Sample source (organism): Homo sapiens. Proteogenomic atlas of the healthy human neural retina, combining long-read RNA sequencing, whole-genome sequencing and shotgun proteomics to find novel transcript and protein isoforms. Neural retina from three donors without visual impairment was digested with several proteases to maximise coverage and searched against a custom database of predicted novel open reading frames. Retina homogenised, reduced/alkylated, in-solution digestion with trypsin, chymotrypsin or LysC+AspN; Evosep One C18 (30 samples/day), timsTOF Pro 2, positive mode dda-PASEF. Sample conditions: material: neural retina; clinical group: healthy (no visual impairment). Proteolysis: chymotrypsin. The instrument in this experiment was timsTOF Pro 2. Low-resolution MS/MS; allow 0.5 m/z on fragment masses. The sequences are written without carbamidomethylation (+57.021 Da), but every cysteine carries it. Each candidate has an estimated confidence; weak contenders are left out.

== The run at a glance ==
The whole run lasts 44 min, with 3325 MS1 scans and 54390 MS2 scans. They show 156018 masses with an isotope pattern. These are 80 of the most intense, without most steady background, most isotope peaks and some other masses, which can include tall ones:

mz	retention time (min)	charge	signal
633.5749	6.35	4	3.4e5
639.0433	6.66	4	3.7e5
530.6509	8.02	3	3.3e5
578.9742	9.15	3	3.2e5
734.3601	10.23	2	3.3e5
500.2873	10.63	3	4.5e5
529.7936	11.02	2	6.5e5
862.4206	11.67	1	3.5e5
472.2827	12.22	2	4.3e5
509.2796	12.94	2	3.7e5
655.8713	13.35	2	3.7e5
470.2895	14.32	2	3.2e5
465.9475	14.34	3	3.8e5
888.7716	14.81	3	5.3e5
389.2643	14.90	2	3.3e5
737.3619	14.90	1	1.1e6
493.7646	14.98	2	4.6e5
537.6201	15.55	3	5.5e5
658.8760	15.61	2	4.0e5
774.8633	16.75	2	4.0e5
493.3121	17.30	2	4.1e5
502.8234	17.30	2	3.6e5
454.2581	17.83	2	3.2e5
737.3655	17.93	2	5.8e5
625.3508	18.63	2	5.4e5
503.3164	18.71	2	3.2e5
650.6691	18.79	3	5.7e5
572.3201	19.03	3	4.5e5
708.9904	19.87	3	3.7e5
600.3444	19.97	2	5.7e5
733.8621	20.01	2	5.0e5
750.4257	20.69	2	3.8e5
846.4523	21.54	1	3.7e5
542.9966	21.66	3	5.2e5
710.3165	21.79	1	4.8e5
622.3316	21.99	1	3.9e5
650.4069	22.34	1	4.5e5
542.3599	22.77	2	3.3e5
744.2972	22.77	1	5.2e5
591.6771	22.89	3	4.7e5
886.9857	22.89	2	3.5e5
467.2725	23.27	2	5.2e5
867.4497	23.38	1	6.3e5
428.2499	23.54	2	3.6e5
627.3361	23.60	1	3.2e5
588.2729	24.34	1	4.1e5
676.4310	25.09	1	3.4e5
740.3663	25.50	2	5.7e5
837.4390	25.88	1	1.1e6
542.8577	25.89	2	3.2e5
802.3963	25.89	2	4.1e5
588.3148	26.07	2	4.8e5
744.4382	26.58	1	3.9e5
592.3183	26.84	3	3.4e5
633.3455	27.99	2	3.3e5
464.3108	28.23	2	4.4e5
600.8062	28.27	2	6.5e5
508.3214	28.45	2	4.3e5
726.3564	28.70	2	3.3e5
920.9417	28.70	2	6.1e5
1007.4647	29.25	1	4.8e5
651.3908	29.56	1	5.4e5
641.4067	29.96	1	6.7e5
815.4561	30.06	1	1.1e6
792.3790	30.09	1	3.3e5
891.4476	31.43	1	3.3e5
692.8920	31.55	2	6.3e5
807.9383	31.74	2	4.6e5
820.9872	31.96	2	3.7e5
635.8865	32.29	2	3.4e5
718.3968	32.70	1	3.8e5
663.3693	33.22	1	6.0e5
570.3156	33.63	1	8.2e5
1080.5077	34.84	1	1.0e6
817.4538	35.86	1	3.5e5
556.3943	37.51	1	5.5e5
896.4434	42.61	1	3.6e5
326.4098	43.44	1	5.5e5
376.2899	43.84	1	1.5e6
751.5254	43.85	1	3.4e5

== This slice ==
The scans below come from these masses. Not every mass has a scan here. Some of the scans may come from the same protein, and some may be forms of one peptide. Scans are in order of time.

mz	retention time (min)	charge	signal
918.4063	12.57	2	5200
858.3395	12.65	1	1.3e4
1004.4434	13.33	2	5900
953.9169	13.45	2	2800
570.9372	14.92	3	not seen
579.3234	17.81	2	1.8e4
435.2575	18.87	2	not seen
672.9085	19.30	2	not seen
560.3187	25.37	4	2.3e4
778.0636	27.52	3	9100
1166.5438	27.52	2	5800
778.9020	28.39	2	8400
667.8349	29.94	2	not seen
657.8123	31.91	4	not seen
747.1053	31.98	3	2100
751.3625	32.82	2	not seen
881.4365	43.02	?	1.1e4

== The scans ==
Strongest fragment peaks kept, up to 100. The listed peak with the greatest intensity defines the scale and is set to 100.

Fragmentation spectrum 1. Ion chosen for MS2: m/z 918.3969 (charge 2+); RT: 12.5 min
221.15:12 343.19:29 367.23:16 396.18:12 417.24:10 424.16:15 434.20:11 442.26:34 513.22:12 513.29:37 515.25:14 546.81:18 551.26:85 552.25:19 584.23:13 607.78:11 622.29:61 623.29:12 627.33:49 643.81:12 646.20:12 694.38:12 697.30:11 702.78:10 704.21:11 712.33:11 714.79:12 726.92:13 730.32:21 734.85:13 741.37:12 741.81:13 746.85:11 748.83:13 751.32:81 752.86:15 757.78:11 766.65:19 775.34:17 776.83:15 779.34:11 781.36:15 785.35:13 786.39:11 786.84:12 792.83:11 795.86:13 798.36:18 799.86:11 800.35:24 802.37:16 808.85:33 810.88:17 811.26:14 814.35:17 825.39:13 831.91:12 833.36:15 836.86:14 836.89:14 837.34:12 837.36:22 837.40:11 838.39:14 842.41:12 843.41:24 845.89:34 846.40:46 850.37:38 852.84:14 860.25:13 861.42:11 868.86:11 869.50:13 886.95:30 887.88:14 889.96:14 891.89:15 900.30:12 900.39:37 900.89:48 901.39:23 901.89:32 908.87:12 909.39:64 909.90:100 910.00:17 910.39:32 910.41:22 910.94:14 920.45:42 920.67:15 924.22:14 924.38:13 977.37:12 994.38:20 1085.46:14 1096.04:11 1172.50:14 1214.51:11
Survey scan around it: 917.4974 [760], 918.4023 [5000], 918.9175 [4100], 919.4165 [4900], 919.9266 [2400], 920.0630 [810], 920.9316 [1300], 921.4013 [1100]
Leading candidate: VQDVANNTNEEAGDGTTT
Reliability: 99%
Identified fragments: y2 at 221.15 | y6 at 551.26 | y7 at 622.29 | y8 at 751.32 | y10 at 994.38 | b3 at 343.19 | b4 at 442.26 | b5 at 513.29 | b6 at 627.33 | b7 at 741.37 | b8 at 842.41 | b10 at 1085.46 | b11 at 1214.51 | y10-17 at 977.37 | b4-18 at 424.16 | b8-17 at 825.39 | parent-18^2 at 909.39 | y6 13C at 552.25 | y7 13C at 623.29

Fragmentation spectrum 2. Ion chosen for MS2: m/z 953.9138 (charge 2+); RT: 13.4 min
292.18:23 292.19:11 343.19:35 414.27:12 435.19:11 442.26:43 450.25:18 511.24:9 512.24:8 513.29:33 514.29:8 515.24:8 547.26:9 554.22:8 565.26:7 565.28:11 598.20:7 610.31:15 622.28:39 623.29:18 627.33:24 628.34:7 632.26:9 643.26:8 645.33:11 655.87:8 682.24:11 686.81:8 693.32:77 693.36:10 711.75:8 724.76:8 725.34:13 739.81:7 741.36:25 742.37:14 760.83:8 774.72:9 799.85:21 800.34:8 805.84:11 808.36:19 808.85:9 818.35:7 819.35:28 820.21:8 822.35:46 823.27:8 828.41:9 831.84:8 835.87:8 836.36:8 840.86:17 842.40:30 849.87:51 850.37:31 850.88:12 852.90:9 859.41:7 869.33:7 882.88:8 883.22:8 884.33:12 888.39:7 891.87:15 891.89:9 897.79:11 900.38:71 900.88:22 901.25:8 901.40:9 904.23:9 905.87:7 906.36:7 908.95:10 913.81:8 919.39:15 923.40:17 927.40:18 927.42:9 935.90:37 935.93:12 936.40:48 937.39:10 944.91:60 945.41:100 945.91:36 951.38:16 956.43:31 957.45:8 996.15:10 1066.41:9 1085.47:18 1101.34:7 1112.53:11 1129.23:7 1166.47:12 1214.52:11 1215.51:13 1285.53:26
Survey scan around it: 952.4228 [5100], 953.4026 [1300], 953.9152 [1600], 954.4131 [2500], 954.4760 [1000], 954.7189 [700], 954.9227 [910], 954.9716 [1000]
Against scan 1, the neutral mass is about 71.03 Da heavier. Recurring here: that scan's b3, b4, b5, b6, b7, b8, b10 and b11. Shifted by that mass: that scan's y2 to 292.18 (y3 here), y6 to 622.28 (y7 here), y7 to 693.32 (y8 here), y8 to 822.35 (y9 here).
Leading candidate: VQDVANNTNEEAGDGTTTA
Reliability: 99%
Identified fragments: y3 at 292.18 | y5 at 450.25 | y6 at 565.28 | y7 at 622.28 | y8 at 693.32 | y9 at 822.35 | y10 at 951.38 | y12 at 1166.47 | b3 at 343.19 | b4 at 442.26 | b5 at 513.29 | b6 at 627.33 | b7 at 741.36 | b8 at 842.40 | b9 at 956.43 | b10 at 1085.47 | b11 at 1214.52 | b12 at 1285.53 | y6-18 at 547.26 | b6-17 at 610.31 | a4 at 414.27 | parent-18^2 at 944.91 | b5 13C at 514.29 | y7 13C at 623.29 | b6 13C at 628.34 | b7 13C at 742.37 | y9 13C at 823.27 | b9 13C at 957.45

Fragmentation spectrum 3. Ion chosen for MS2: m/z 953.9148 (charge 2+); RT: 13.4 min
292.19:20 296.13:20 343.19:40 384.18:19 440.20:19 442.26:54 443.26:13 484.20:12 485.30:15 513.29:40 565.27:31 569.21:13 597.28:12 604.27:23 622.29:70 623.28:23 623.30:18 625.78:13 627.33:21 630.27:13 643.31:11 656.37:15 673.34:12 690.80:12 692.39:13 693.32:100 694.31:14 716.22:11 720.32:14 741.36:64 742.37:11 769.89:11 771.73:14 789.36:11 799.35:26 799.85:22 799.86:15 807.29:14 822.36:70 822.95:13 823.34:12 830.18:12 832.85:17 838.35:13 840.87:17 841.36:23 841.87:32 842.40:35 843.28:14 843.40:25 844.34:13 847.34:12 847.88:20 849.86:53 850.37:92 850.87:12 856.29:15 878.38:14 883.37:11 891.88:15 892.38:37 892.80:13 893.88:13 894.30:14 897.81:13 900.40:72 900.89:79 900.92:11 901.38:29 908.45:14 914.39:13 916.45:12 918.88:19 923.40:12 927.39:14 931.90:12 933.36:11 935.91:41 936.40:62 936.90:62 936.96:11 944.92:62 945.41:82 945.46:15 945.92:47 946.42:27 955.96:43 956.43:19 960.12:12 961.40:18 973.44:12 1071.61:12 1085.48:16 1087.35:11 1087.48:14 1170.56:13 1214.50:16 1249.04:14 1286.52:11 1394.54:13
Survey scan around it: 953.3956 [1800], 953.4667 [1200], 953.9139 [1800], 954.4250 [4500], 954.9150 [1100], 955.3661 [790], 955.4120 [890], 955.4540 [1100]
The same precursor as scan 2 and at about the same time. Recurring here: scan 2's b9, b10, b11, y3, y6, y7, y8 and y9.
Leading candidate: VQDVANNTNEEAGDGTTTA
Reliability: 99%
Identified fragments: y3 at 292.19 | y6 at 565.27 | y7 at 622.29 | y8 at 693.32 | y9 at 822.36 | y14 at 1394.54 | b3 at 343.19 | b4 at 442.26 | b5 at 513.29 | b6 at 627.33 | b7 at 741.36 | b8 at 842.40 | b9 at 956.43 | b10 at 1085.48 | b11 at 1214.50 | y7-18 at 604.27 | y10-18 at 933.36 | a5 at 485.30 | parent-18^2 at 945.41 | b4 13C at 443.26 | y7 13C at 623.28 | y8 13C at 694.31 | b7 13C at 742.37 | b8 13C at 843.28

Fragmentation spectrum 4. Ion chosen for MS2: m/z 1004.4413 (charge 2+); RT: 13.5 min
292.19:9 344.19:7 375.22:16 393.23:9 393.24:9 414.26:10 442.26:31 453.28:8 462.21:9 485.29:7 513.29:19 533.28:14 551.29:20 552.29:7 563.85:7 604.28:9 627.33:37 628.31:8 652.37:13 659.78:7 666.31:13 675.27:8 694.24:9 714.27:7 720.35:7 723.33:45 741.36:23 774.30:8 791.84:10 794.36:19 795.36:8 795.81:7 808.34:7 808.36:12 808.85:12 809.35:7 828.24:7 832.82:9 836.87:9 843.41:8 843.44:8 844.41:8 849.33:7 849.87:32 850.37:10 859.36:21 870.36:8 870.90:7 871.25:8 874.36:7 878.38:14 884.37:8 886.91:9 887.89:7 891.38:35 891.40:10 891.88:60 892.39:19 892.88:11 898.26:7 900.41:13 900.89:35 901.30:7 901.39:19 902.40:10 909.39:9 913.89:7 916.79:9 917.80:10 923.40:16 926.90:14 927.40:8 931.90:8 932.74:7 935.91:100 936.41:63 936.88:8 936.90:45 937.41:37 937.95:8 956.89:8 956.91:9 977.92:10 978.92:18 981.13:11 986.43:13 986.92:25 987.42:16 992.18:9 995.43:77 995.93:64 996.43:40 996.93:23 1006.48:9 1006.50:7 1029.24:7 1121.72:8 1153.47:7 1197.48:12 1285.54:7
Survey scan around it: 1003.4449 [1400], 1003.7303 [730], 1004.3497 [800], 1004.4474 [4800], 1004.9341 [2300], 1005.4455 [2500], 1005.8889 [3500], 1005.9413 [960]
Relative to scan 3, the neutral mass is about 101.05 Da heavier. Shared peaks include that scan's b4, b5, b6 and b7. Shifted by that mass: scan 3's y3 to 393.24 (y4 here), y6 to 666.31 (y7 here), y7 to 723.33 (y8 here), y8 to 794.36 (y9 here), y9 to 923.40 (y10 here).
Leading candidate: VQDVANNTNEEAGDGTTTAT
Reliability: 99%
Identified fragments: y3 at 292.19 | y4 at 393.24 | y6 at 551.29 | y7 at 666.31 | y8 at 723.33 | y9 at 794.36 | y10 at 923.40 | b4 at 442.26 | b5 at 513.29 | b6 at 627.33 | b7 at 741.36 | b12 at 1285.54 | y4-18 at 375.22 | y6-18 at 533.28 | b11-17 at 1197.48 | a4 at 414.26 | a5 at 485.29 | parent-18^2 at 995.43 | y6 13C at 552.29 | b6 13C at 628.31 | y9 13C at 795.36

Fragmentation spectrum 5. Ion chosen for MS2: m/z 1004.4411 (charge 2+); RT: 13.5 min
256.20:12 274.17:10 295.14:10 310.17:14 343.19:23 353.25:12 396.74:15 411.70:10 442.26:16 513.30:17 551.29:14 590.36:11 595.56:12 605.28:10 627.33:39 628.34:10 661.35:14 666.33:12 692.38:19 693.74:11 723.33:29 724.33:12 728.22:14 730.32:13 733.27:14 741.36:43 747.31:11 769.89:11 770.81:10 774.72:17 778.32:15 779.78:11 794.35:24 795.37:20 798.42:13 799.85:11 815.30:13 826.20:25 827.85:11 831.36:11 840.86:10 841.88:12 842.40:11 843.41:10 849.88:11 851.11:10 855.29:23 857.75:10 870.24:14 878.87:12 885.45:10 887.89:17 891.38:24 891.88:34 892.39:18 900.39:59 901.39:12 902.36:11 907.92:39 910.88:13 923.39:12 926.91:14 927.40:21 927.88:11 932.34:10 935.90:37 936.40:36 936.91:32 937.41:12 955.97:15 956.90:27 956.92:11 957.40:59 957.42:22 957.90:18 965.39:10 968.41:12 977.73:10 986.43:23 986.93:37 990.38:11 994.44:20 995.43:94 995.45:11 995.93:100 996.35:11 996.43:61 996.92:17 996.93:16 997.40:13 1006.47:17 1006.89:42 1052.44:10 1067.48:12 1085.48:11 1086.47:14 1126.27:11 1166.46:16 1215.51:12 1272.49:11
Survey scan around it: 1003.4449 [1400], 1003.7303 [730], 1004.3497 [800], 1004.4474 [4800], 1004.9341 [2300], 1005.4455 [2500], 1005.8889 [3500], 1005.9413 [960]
Same precursor as scan 4 and at about the same time. Recurring here: that scan's b4, b5, b6, b7, y6, y7, y9 and y10.
Leading candidate: VQDVANNTNEEAGDGTTTAT
Reliability: 99%
Identified fragments: y6 at 551.29 | y7 at 666.33 | y9 at 794.35 | y10 at 923.39 | y11 at 1052.44 | y12 at 1166.46 | b3 at 343.19 | b4 at 442.26 | b5 at 513.30 | b6 at 627.33 | b7 at 741.36 | b8 at 842.40 | b10 at 1085.48 | y3-18 at 274.17 | b10-18 at 1067.48 | y8 or b7-18 at 723.33 | parent-18^2 at 995.93 | b6 13C at 628.34

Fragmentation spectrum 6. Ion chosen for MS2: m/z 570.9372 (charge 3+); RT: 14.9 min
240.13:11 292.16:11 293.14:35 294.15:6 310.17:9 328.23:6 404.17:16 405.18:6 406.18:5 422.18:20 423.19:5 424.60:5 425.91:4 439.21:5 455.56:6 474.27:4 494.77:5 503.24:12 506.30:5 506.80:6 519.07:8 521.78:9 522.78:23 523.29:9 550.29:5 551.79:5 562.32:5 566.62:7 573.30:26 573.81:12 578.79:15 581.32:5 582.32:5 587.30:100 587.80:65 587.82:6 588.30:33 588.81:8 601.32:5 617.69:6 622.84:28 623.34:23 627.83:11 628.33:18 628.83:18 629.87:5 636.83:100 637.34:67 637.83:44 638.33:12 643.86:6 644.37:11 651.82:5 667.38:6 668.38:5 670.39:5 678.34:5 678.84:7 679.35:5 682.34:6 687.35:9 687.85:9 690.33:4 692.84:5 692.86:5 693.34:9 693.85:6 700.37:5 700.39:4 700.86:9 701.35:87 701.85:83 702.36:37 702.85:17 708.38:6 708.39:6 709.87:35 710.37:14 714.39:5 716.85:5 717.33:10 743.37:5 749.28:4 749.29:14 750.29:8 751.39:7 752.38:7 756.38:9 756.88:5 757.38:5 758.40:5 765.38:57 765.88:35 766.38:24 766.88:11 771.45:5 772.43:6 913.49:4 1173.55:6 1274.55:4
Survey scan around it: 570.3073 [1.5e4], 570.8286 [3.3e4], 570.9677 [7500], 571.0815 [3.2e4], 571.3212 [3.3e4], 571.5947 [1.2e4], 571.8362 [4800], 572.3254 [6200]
Leading candidate: KQAKEEAQMEVEQY
Reliability: 99%
Identified fragments: y2 at 310.17 | y5 at 667.38 | b3 at 328.23 | b6 at 714.39 | b8 at 913.49 | b9^2 at 522.78 | b10 at 1173.55 | b10^2 at 587.30 | b11^2 at 636.83 | b12^2 at 701.35 | b13^2 at 765.38 | y2-18 at 292.16 | y3-17 at 422.18 | b2-17 at 240.13 | b11-18^2 at 627.83 | b13-18^2 at 756.38 | b5^2 or y2-17 at 293.14 | y3-17 13C at 423.19

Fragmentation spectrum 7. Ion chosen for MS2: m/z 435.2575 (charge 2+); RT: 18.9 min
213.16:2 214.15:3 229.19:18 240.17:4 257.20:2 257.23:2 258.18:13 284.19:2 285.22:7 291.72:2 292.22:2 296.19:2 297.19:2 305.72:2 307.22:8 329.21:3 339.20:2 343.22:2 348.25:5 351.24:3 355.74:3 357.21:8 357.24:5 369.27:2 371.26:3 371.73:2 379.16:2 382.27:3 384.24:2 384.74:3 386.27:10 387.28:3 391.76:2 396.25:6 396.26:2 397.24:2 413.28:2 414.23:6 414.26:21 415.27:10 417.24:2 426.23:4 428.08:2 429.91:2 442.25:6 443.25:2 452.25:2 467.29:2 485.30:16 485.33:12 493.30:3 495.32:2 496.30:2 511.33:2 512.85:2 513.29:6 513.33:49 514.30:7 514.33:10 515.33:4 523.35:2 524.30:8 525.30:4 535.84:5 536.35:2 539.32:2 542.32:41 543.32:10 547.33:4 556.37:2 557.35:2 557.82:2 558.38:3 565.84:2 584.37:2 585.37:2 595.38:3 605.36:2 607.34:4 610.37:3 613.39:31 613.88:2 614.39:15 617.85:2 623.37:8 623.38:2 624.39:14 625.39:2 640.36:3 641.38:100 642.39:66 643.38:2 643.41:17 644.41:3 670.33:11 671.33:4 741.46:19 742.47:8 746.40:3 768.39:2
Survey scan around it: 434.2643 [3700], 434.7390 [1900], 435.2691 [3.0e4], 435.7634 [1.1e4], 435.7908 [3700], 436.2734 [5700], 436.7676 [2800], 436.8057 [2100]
Leading candidate: DLQVGKPL
Reliability: 90%
Runners-up: DLQGKVLP (5%)
More than one sequence is compatible with the scan.
Identified fragments (top candidate): y4 at 414.26 | y5 at 513.33 | y6 at 641.38 | b6-18 at 623.37 | a3 at 329.21 | a5 at 485.30 | a6 at 613.39 | y2 or b2 at 229.19 | b6-17 or y6-17 at 624.39 | y5 13C at 514.30

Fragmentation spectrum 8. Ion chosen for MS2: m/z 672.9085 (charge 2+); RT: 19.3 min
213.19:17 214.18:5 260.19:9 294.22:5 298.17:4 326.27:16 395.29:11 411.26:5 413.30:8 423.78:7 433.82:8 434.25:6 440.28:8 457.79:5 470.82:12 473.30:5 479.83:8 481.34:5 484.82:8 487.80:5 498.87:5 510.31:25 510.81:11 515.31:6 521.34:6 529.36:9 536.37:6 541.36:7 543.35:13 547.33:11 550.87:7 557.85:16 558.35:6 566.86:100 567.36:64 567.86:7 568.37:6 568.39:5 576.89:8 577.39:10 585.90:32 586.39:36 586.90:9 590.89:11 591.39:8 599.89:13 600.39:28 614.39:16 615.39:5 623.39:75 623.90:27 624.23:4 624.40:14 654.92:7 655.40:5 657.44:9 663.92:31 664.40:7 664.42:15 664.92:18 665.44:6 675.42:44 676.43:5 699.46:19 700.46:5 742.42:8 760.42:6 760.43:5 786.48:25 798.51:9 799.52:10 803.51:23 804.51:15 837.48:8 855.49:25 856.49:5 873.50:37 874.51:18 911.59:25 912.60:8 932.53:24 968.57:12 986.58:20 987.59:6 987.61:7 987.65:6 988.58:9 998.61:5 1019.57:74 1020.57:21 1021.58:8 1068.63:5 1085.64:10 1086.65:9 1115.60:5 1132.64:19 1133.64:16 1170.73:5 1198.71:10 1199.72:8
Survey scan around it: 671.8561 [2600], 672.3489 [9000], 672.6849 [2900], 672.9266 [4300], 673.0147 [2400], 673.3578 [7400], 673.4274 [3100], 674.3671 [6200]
Leading candidate: VLLSEKKISSIQ
Reliability: 99%
Identified fragments: y2 at 260.19 | y4 at 434.25 | y5 at 547.33 | y6 at 675.42 | y7 at 803.51 | y8 at 932.53 | y9 at 1019.57 | y9^2 at 510.31 | y10 at 1132.64 | y10^2 at 566.86 | y11^2 at 623.39 | b2 at 213.19 | b3 at 326.27 | b4 at 413.30 | b7 at 798.51 | b8 at 911.59 | b9 at 998.61 | b10 at 1085.64 | b10^2 at 543.35 | b11 at 1198.71 | b11^2 at 599.89 | y6-18 at 657.44 | y7-17 at 786.48 | y10-17 at 1115.60 | b4-18 at 395.29 | b10-17 at 1068.63 | a3 at 298.17 | a11 at 1170.73 | parent-18^2 at 663.92 | y6 13C at 676.43 | y7 13C at 804.51 | b8 13C at 912.60 | y9 13C at 1020.57 | y10 13C at 1133.64 | b11 13C at 1199.72

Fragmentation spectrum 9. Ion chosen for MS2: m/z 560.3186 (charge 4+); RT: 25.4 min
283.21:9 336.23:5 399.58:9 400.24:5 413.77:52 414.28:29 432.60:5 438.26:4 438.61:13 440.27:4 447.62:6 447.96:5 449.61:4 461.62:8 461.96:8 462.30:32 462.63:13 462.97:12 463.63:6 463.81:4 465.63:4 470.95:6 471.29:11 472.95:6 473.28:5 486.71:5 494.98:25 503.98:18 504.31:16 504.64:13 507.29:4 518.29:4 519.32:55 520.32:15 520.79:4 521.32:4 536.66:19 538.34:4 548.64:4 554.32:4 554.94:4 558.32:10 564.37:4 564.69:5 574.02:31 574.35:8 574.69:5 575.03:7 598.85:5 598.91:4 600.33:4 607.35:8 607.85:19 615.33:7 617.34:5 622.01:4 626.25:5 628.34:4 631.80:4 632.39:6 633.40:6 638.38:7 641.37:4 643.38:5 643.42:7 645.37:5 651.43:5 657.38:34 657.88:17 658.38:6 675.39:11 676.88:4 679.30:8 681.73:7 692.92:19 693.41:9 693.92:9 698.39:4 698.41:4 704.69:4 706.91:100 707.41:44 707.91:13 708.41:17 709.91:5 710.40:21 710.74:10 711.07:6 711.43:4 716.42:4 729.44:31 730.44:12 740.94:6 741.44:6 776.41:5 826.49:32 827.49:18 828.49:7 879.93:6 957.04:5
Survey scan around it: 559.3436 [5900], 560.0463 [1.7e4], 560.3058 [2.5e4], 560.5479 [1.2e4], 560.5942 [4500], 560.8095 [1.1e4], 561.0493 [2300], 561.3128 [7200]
Leading candidate: RSELERESKVVVPPLPGKAF
Reliability: 99%
Identified fragments: y5 at 519.32 | y6 at 632.39 | y7 at 729.44 | y8 at 826.49 | y8^2 at 413.77 | b9^2 at 558.32 | b10^2 at 607.85 | b11^2 at 657.38 | b12^2 at 706.91 | b15^3 at 574.02 | y5 13C at 520.32 | y7 13C at 730.44 | y8 13C at 827.49

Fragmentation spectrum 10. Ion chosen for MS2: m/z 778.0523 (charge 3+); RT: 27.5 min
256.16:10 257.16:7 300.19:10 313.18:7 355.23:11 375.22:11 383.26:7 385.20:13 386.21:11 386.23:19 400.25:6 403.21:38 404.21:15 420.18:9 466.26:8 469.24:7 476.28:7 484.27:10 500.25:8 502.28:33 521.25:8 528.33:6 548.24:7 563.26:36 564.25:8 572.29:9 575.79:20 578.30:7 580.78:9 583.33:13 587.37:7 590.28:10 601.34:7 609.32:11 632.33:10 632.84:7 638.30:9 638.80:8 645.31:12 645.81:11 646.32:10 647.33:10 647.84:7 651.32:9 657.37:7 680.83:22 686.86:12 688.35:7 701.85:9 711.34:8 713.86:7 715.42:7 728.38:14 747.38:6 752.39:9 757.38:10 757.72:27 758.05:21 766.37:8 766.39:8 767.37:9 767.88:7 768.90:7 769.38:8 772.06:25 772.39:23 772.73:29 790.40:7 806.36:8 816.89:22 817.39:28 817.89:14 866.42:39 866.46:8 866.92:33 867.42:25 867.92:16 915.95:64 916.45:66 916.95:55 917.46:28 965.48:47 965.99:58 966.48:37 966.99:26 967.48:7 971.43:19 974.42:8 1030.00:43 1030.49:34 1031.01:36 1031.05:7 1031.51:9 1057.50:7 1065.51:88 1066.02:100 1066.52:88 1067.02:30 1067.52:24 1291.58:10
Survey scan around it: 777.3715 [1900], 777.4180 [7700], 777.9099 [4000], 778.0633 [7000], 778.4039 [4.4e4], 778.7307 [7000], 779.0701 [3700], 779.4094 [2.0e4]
Leading candidate: TTAEVVVTEIPKEEKDPGMGAM
Reliability: 99%
Identified fragments: y5 at 466.26 | y6 at 563.26 | y8 at 806.36 | y12^2 at 645.31 | y13^2 at 701.85 | y14^2 at 766.37 | y15^2 at 816.89 | y16^2 at 866.42 | y17^2 at 916.45 | y18^2 at 965.48 | y19^2 at 1030.00 | y20^2 at 1066.02 | b4 at 403.21 | b5 at 502.28 | b6 at 601.34 | b3-18 at 256.16 | b4-18 at 385.20 | b5-18 at 484.27 | b6-18 at 583.33 | parent-18^3 at 772.39 | y6 13C at 564.25

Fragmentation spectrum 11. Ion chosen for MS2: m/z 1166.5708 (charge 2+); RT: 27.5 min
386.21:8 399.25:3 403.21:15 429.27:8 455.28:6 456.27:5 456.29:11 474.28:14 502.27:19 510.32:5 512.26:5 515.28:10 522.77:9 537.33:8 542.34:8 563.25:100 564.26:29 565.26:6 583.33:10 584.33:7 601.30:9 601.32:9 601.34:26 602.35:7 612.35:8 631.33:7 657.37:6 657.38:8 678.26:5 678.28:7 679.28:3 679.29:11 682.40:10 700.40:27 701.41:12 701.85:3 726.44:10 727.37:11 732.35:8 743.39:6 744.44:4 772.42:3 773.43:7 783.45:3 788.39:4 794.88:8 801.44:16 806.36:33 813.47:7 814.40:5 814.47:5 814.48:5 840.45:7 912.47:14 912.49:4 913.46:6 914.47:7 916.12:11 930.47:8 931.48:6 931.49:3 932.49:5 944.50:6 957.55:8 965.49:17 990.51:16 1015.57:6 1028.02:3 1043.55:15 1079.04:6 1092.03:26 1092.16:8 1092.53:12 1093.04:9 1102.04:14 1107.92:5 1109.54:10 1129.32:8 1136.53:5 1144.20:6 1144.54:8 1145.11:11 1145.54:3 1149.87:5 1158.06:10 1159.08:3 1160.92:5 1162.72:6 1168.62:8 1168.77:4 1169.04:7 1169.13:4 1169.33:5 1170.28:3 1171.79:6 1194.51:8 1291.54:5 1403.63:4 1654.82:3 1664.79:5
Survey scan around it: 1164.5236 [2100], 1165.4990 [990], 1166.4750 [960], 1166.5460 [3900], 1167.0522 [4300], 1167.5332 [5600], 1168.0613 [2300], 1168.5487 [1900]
The same neutral mass as scan 10, in a different charge state and at about the same time. The peaks in common include scan 10's b4, b5, b6, y6, y8, y13^2, y17^2 and y18^2.
Leading candidate: TTAEVVVTEIPKEEKDPGMGAM
Reliability: 99%
Identified fragments: y6 at 563.25 | y7 at 678.28 | y8 at 806.36 | y13^2 at 701.85 | y17^2 at 916.12 | y18^2 at 965.49 | b4 at 403.21 | b5 at 502.27 | b6 at 601.34 | b7 at 700.40 | b8 at 801.44 | b9 at 930.47 | b10 at 1043.55 | b15 at 1654.82 | b21^2 at 1092.03 | y8-18 at 788.39 | b4-17 at 386.21 | b6-18 at 583.33 | b7-18 at 682.40 | b8-18 at 783.45 | b9-18 at 912.47 | a5 at 474.28 | a8 at 773.43 | a10 at 1015.57 | y6 13C at 564.26 | b6 13C at 602.35 | y7 13C at 679.28 | b7 13C at 701.41

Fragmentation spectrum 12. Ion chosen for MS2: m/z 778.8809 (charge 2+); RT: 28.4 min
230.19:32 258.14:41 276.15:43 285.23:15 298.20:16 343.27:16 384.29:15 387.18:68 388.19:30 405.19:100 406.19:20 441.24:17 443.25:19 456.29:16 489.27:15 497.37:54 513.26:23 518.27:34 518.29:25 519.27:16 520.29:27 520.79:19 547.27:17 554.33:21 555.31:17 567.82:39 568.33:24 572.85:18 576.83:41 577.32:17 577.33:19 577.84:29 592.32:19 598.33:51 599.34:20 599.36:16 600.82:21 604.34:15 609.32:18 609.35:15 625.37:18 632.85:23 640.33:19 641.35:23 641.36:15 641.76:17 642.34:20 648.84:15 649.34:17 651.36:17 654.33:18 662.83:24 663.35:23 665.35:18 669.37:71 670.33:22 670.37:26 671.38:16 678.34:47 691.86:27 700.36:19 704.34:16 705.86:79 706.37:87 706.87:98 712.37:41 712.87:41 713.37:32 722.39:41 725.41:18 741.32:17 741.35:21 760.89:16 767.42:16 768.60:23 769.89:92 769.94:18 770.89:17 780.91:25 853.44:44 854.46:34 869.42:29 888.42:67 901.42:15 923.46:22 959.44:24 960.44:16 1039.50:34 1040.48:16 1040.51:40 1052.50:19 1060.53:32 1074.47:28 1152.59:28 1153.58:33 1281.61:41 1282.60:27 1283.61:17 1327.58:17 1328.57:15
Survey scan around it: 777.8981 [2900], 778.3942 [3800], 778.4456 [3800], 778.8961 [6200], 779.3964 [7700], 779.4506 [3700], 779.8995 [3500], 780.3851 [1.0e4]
Leading candidate: KTPGVDAPSWLEEQ
Reliability: 99%
Identified fragments: y2 at 276.15 | y3 at 405.19 | y4 at 518.27 | y5 at 704.34 | y7 at 888.42 | y8 at 959.44 | y9 at 1074.47 | y12 at 1327.58 | b2 at 230.19 | b4 at 384.29 | b6 at 598.33 | b7 at 669.37 | b9 at 853.44 | b10 at 1039.50 | b11 at 1152.59 | b11^2 at 576.83 | b12 at 1281.61 | b7-18 at 651.36 | a7 or b12^2 at 641.35 | parent-18^2 at 769.89 | y3 13C at 406.19 | b6 13C at 599.34 | b7 13C at 670.33 | y8 13C at 960.44 | b10 13C at 1040.48 | b12 13C at 1282.60 | y12 13C at 1328.57

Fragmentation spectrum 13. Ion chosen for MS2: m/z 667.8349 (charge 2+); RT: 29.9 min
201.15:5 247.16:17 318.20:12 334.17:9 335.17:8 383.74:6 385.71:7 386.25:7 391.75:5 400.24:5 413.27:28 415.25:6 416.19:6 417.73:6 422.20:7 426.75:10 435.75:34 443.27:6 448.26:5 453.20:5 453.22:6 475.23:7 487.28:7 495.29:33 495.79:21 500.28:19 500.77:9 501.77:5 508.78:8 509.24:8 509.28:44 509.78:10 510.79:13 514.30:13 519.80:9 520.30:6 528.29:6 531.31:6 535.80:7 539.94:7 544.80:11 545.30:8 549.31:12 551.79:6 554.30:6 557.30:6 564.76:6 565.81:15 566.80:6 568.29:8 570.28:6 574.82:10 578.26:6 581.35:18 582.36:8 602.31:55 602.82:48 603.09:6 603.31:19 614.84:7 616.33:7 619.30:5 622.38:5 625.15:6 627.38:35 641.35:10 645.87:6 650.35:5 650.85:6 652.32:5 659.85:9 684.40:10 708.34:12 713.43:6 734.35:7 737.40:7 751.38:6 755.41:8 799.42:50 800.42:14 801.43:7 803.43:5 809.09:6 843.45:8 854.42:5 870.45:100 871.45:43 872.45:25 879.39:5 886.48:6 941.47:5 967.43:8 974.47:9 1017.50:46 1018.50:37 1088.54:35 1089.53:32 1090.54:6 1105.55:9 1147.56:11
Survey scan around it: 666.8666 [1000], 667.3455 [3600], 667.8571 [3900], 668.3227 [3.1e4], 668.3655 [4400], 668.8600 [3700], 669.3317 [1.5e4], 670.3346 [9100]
Leading candidate: TQRQLGDAFADL
Reliability: 99%
Identified fragments: y2 at 247.16 | y3 at 318.20 | y7 at 708.34 | y10 at 1105.55 | b3 at 386.25 | b4 at 514.30 | b5 at 627.38 | b6 at 684.40 | b7 at 799.42 | b8 at 870.45 | b8^2 at 435.75 | b9 at 1017.50 | b9^2 at 509.28 | b10 at 1088.54 | b11^2 at 602.31 | y8-18 at 803.43 | b7 13C at 800.42 | b8 13C at 871.45 | b9 13C at 1018.50

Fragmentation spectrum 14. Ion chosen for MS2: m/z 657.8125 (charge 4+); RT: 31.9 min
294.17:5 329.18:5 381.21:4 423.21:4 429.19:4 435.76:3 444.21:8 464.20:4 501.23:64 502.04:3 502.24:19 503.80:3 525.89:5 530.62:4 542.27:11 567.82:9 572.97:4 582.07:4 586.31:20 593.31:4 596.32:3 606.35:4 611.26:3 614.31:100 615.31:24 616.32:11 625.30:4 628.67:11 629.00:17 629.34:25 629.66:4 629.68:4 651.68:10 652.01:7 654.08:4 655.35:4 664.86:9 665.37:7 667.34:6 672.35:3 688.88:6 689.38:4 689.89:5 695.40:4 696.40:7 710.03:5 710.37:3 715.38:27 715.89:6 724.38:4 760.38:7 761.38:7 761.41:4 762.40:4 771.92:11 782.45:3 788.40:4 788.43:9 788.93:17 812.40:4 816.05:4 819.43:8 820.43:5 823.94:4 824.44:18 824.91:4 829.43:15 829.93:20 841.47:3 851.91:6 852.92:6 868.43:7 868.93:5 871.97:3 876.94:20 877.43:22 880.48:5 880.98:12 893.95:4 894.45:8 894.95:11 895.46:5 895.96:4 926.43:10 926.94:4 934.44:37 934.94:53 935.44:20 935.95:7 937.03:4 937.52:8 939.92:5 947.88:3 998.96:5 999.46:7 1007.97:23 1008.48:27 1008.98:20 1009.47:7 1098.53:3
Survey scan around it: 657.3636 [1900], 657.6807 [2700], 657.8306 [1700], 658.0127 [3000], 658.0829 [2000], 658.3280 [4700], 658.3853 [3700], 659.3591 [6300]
Leading candidate: RGDDGIFDDNFIEERKQGLEQF
Reliability: 99%
Identified fragments: y2 at 294.17 | y3 at 423.21 | y5 at 593.31 | y9^2 at 567.82 | y14^2 at 876.94 | y15^2 at 934.94 | y16^2 at 1008.48 | b3 at 329.18 | b4 at 444.21 | b5 at 501.23 | b6 at 614.31 | a6 at 586.31 | b5 13C at 502.04 | b6 13C at 615.31

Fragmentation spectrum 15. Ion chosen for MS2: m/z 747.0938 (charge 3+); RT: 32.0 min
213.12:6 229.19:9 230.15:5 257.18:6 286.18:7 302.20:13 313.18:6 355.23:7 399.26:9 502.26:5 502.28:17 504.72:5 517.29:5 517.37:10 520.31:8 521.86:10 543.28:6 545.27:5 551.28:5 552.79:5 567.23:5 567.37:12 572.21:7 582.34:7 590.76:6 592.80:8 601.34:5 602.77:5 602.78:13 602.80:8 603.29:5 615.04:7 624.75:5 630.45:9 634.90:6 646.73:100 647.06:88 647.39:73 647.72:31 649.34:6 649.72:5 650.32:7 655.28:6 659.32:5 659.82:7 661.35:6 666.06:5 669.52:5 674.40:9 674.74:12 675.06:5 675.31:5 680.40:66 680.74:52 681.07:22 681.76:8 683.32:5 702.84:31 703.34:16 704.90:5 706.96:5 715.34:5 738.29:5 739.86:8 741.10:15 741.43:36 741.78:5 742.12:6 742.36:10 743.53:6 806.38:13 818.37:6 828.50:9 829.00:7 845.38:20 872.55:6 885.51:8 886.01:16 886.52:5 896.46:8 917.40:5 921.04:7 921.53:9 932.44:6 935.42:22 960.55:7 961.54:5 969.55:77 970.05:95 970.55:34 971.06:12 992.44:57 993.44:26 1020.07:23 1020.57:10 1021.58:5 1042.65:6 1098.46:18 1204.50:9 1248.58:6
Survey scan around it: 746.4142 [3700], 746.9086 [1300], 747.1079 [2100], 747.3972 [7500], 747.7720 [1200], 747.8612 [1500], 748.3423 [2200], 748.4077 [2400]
Leading candidate: SLTPANEDQKIGIEIIKRTL
Reliability: 90%
Identified fragments: y4 at 517.37 | y5 at 630.45 | y7 at 872.55 | y9 at 1042.65 | y9^2 at 521.86 | y15^2 at 885.51 | y16^2 at 921.04 | y17^2 at 970.05 | y17^3 at 646.73 | y18^2 at 1020.07 | y18^3 at 680.40 | b3 at 302.20 | b4 at 399.26 | b6-17 at 567.37 | b14-18^2 at 739.86 | y14^2 or b8 at 828.50 | parent-18^3 at 741.43

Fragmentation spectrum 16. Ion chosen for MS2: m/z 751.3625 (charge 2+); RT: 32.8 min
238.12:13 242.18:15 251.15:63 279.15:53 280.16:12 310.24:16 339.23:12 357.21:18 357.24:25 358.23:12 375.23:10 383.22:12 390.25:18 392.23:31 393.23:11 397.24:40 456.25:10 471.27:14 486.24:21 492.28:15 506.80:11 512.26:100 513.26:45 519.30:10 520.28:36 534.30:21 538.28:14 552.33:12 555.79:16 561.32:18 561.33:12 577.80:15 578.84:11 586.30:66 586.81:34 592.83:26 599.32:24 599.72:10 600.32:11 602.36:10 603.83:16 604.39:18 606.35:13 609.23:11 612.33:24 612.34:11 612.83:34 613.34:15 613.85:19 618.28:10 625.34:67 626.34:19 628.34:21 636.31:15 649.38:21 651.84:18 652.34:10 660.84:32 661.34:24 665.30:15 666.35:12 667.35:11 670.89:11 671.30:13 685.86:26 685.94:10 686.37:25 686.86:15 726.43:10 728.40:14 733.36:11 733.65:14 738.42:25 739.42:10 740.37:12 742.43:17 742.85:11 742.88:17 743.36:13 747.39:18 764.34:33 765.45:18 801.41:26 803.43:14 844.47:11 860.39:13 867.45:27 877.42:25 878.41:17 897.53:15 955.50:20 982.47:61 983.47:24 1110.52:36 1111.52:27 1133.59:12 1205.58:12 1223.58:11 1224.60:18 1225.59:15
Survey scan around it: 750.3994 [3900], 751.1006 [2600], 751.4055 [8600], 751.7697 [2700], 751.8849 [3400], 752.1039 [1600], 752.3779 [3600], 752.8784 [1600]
Leading candidate: MFLQDEIIDKSY
Reliability: 99%
Identified fragments: y3 at 397.24 | y4 at 512.26 | y5 at 625.34 | y6 at 738.42 | y7 at 867.45 | y8 at 982.47 | y9 at 1110.52 | y9^2 at 555.79 | y10 at 1223.58 | y10^2 at 612.33 | y11^2 at 685.86 | b2 at 279.15 | b3 at 392.23 | b4 at 520.28 | b6 at 764.34 | b7 at 877.42 | b11^2 at 660.84 | b5-17 at 618.28 | b7-17 at 860.39 | a2 at 251.15 | a4 at 492.28 | parent-18^2 at 742.43 | b3 13C at 393.23 | y4 13C at 513.26 | y5 13C at 626.34 | y6 13C at 739.42 | b6 13C at 765.45 | b7 13C at 878.41 | y8 13C at 983.47 | y9 13C at 1111.52

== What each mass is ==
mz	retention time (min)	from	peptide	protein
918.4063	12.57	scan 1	VQDVANNTNEEAGDGTTT	HSPD1
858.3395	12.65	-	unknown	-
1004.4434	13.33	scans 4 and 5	VQDVANNTNEEAGDGTTTAT	HSPD1
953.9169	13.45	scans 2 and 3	VQDVANNTNEEAGDGTTTA	HSPD1
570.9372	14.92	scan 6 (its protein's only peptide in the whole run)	KQAKEEAQMEVEQY	ATP6V1G2 (rests on one peptide)
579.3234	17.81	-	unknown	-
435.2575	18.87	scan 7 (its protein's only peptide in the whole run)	DLQVGKPL	BMP1 (rests on one peptide)
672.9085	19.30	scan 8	VLLSEKKISSIQ	HSPD1
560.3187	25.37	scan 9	RSELERESKVVVPPLPGKAF	SNX3
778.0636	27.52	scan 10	TTAEVVVTEIPKEEKDPGMGAM	HSPD1
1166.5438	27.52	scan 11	TTAEVVVTEIPKEEKDPGMGAM	HSPD1
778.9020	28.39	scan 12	KTPGVDAPSWLEEQ	ARFIP1
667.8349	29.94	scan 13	TQRQLGDAFADL	ARFIP1
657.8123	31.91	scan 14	RGDDGIFDDNFIEERKQGLEQF	SNX3
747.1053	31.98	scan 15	SLTPANEDQKIGIEIIKRTL	HSPD1
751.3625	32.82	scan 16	MFLQDEIIDKSY	SNX3
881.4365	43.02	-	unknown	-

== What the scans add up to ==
- Scans 1, 2, 3, 4, 5, 8, 10, 11 and 15: 6 peptides of 60 kDa heat shock protein, mitochondrial (HSPD1, P10809). These scans cover residues 98-117, 244-255, 453-472 and 540-561 of its 573 residues.
- Scans 9, 14 and 16: 3 peptides of Sorting nexin-3 (SNX3, O60493). These scans cover residues 78-97, 104-125 and 143-154 of its 162 residues.
- Scans 12 and 13: 2 peptides of Arfaptin-1 (ARFIP1, P53367). These scans cover residues 192-203 and 360-373 of its 373 residues.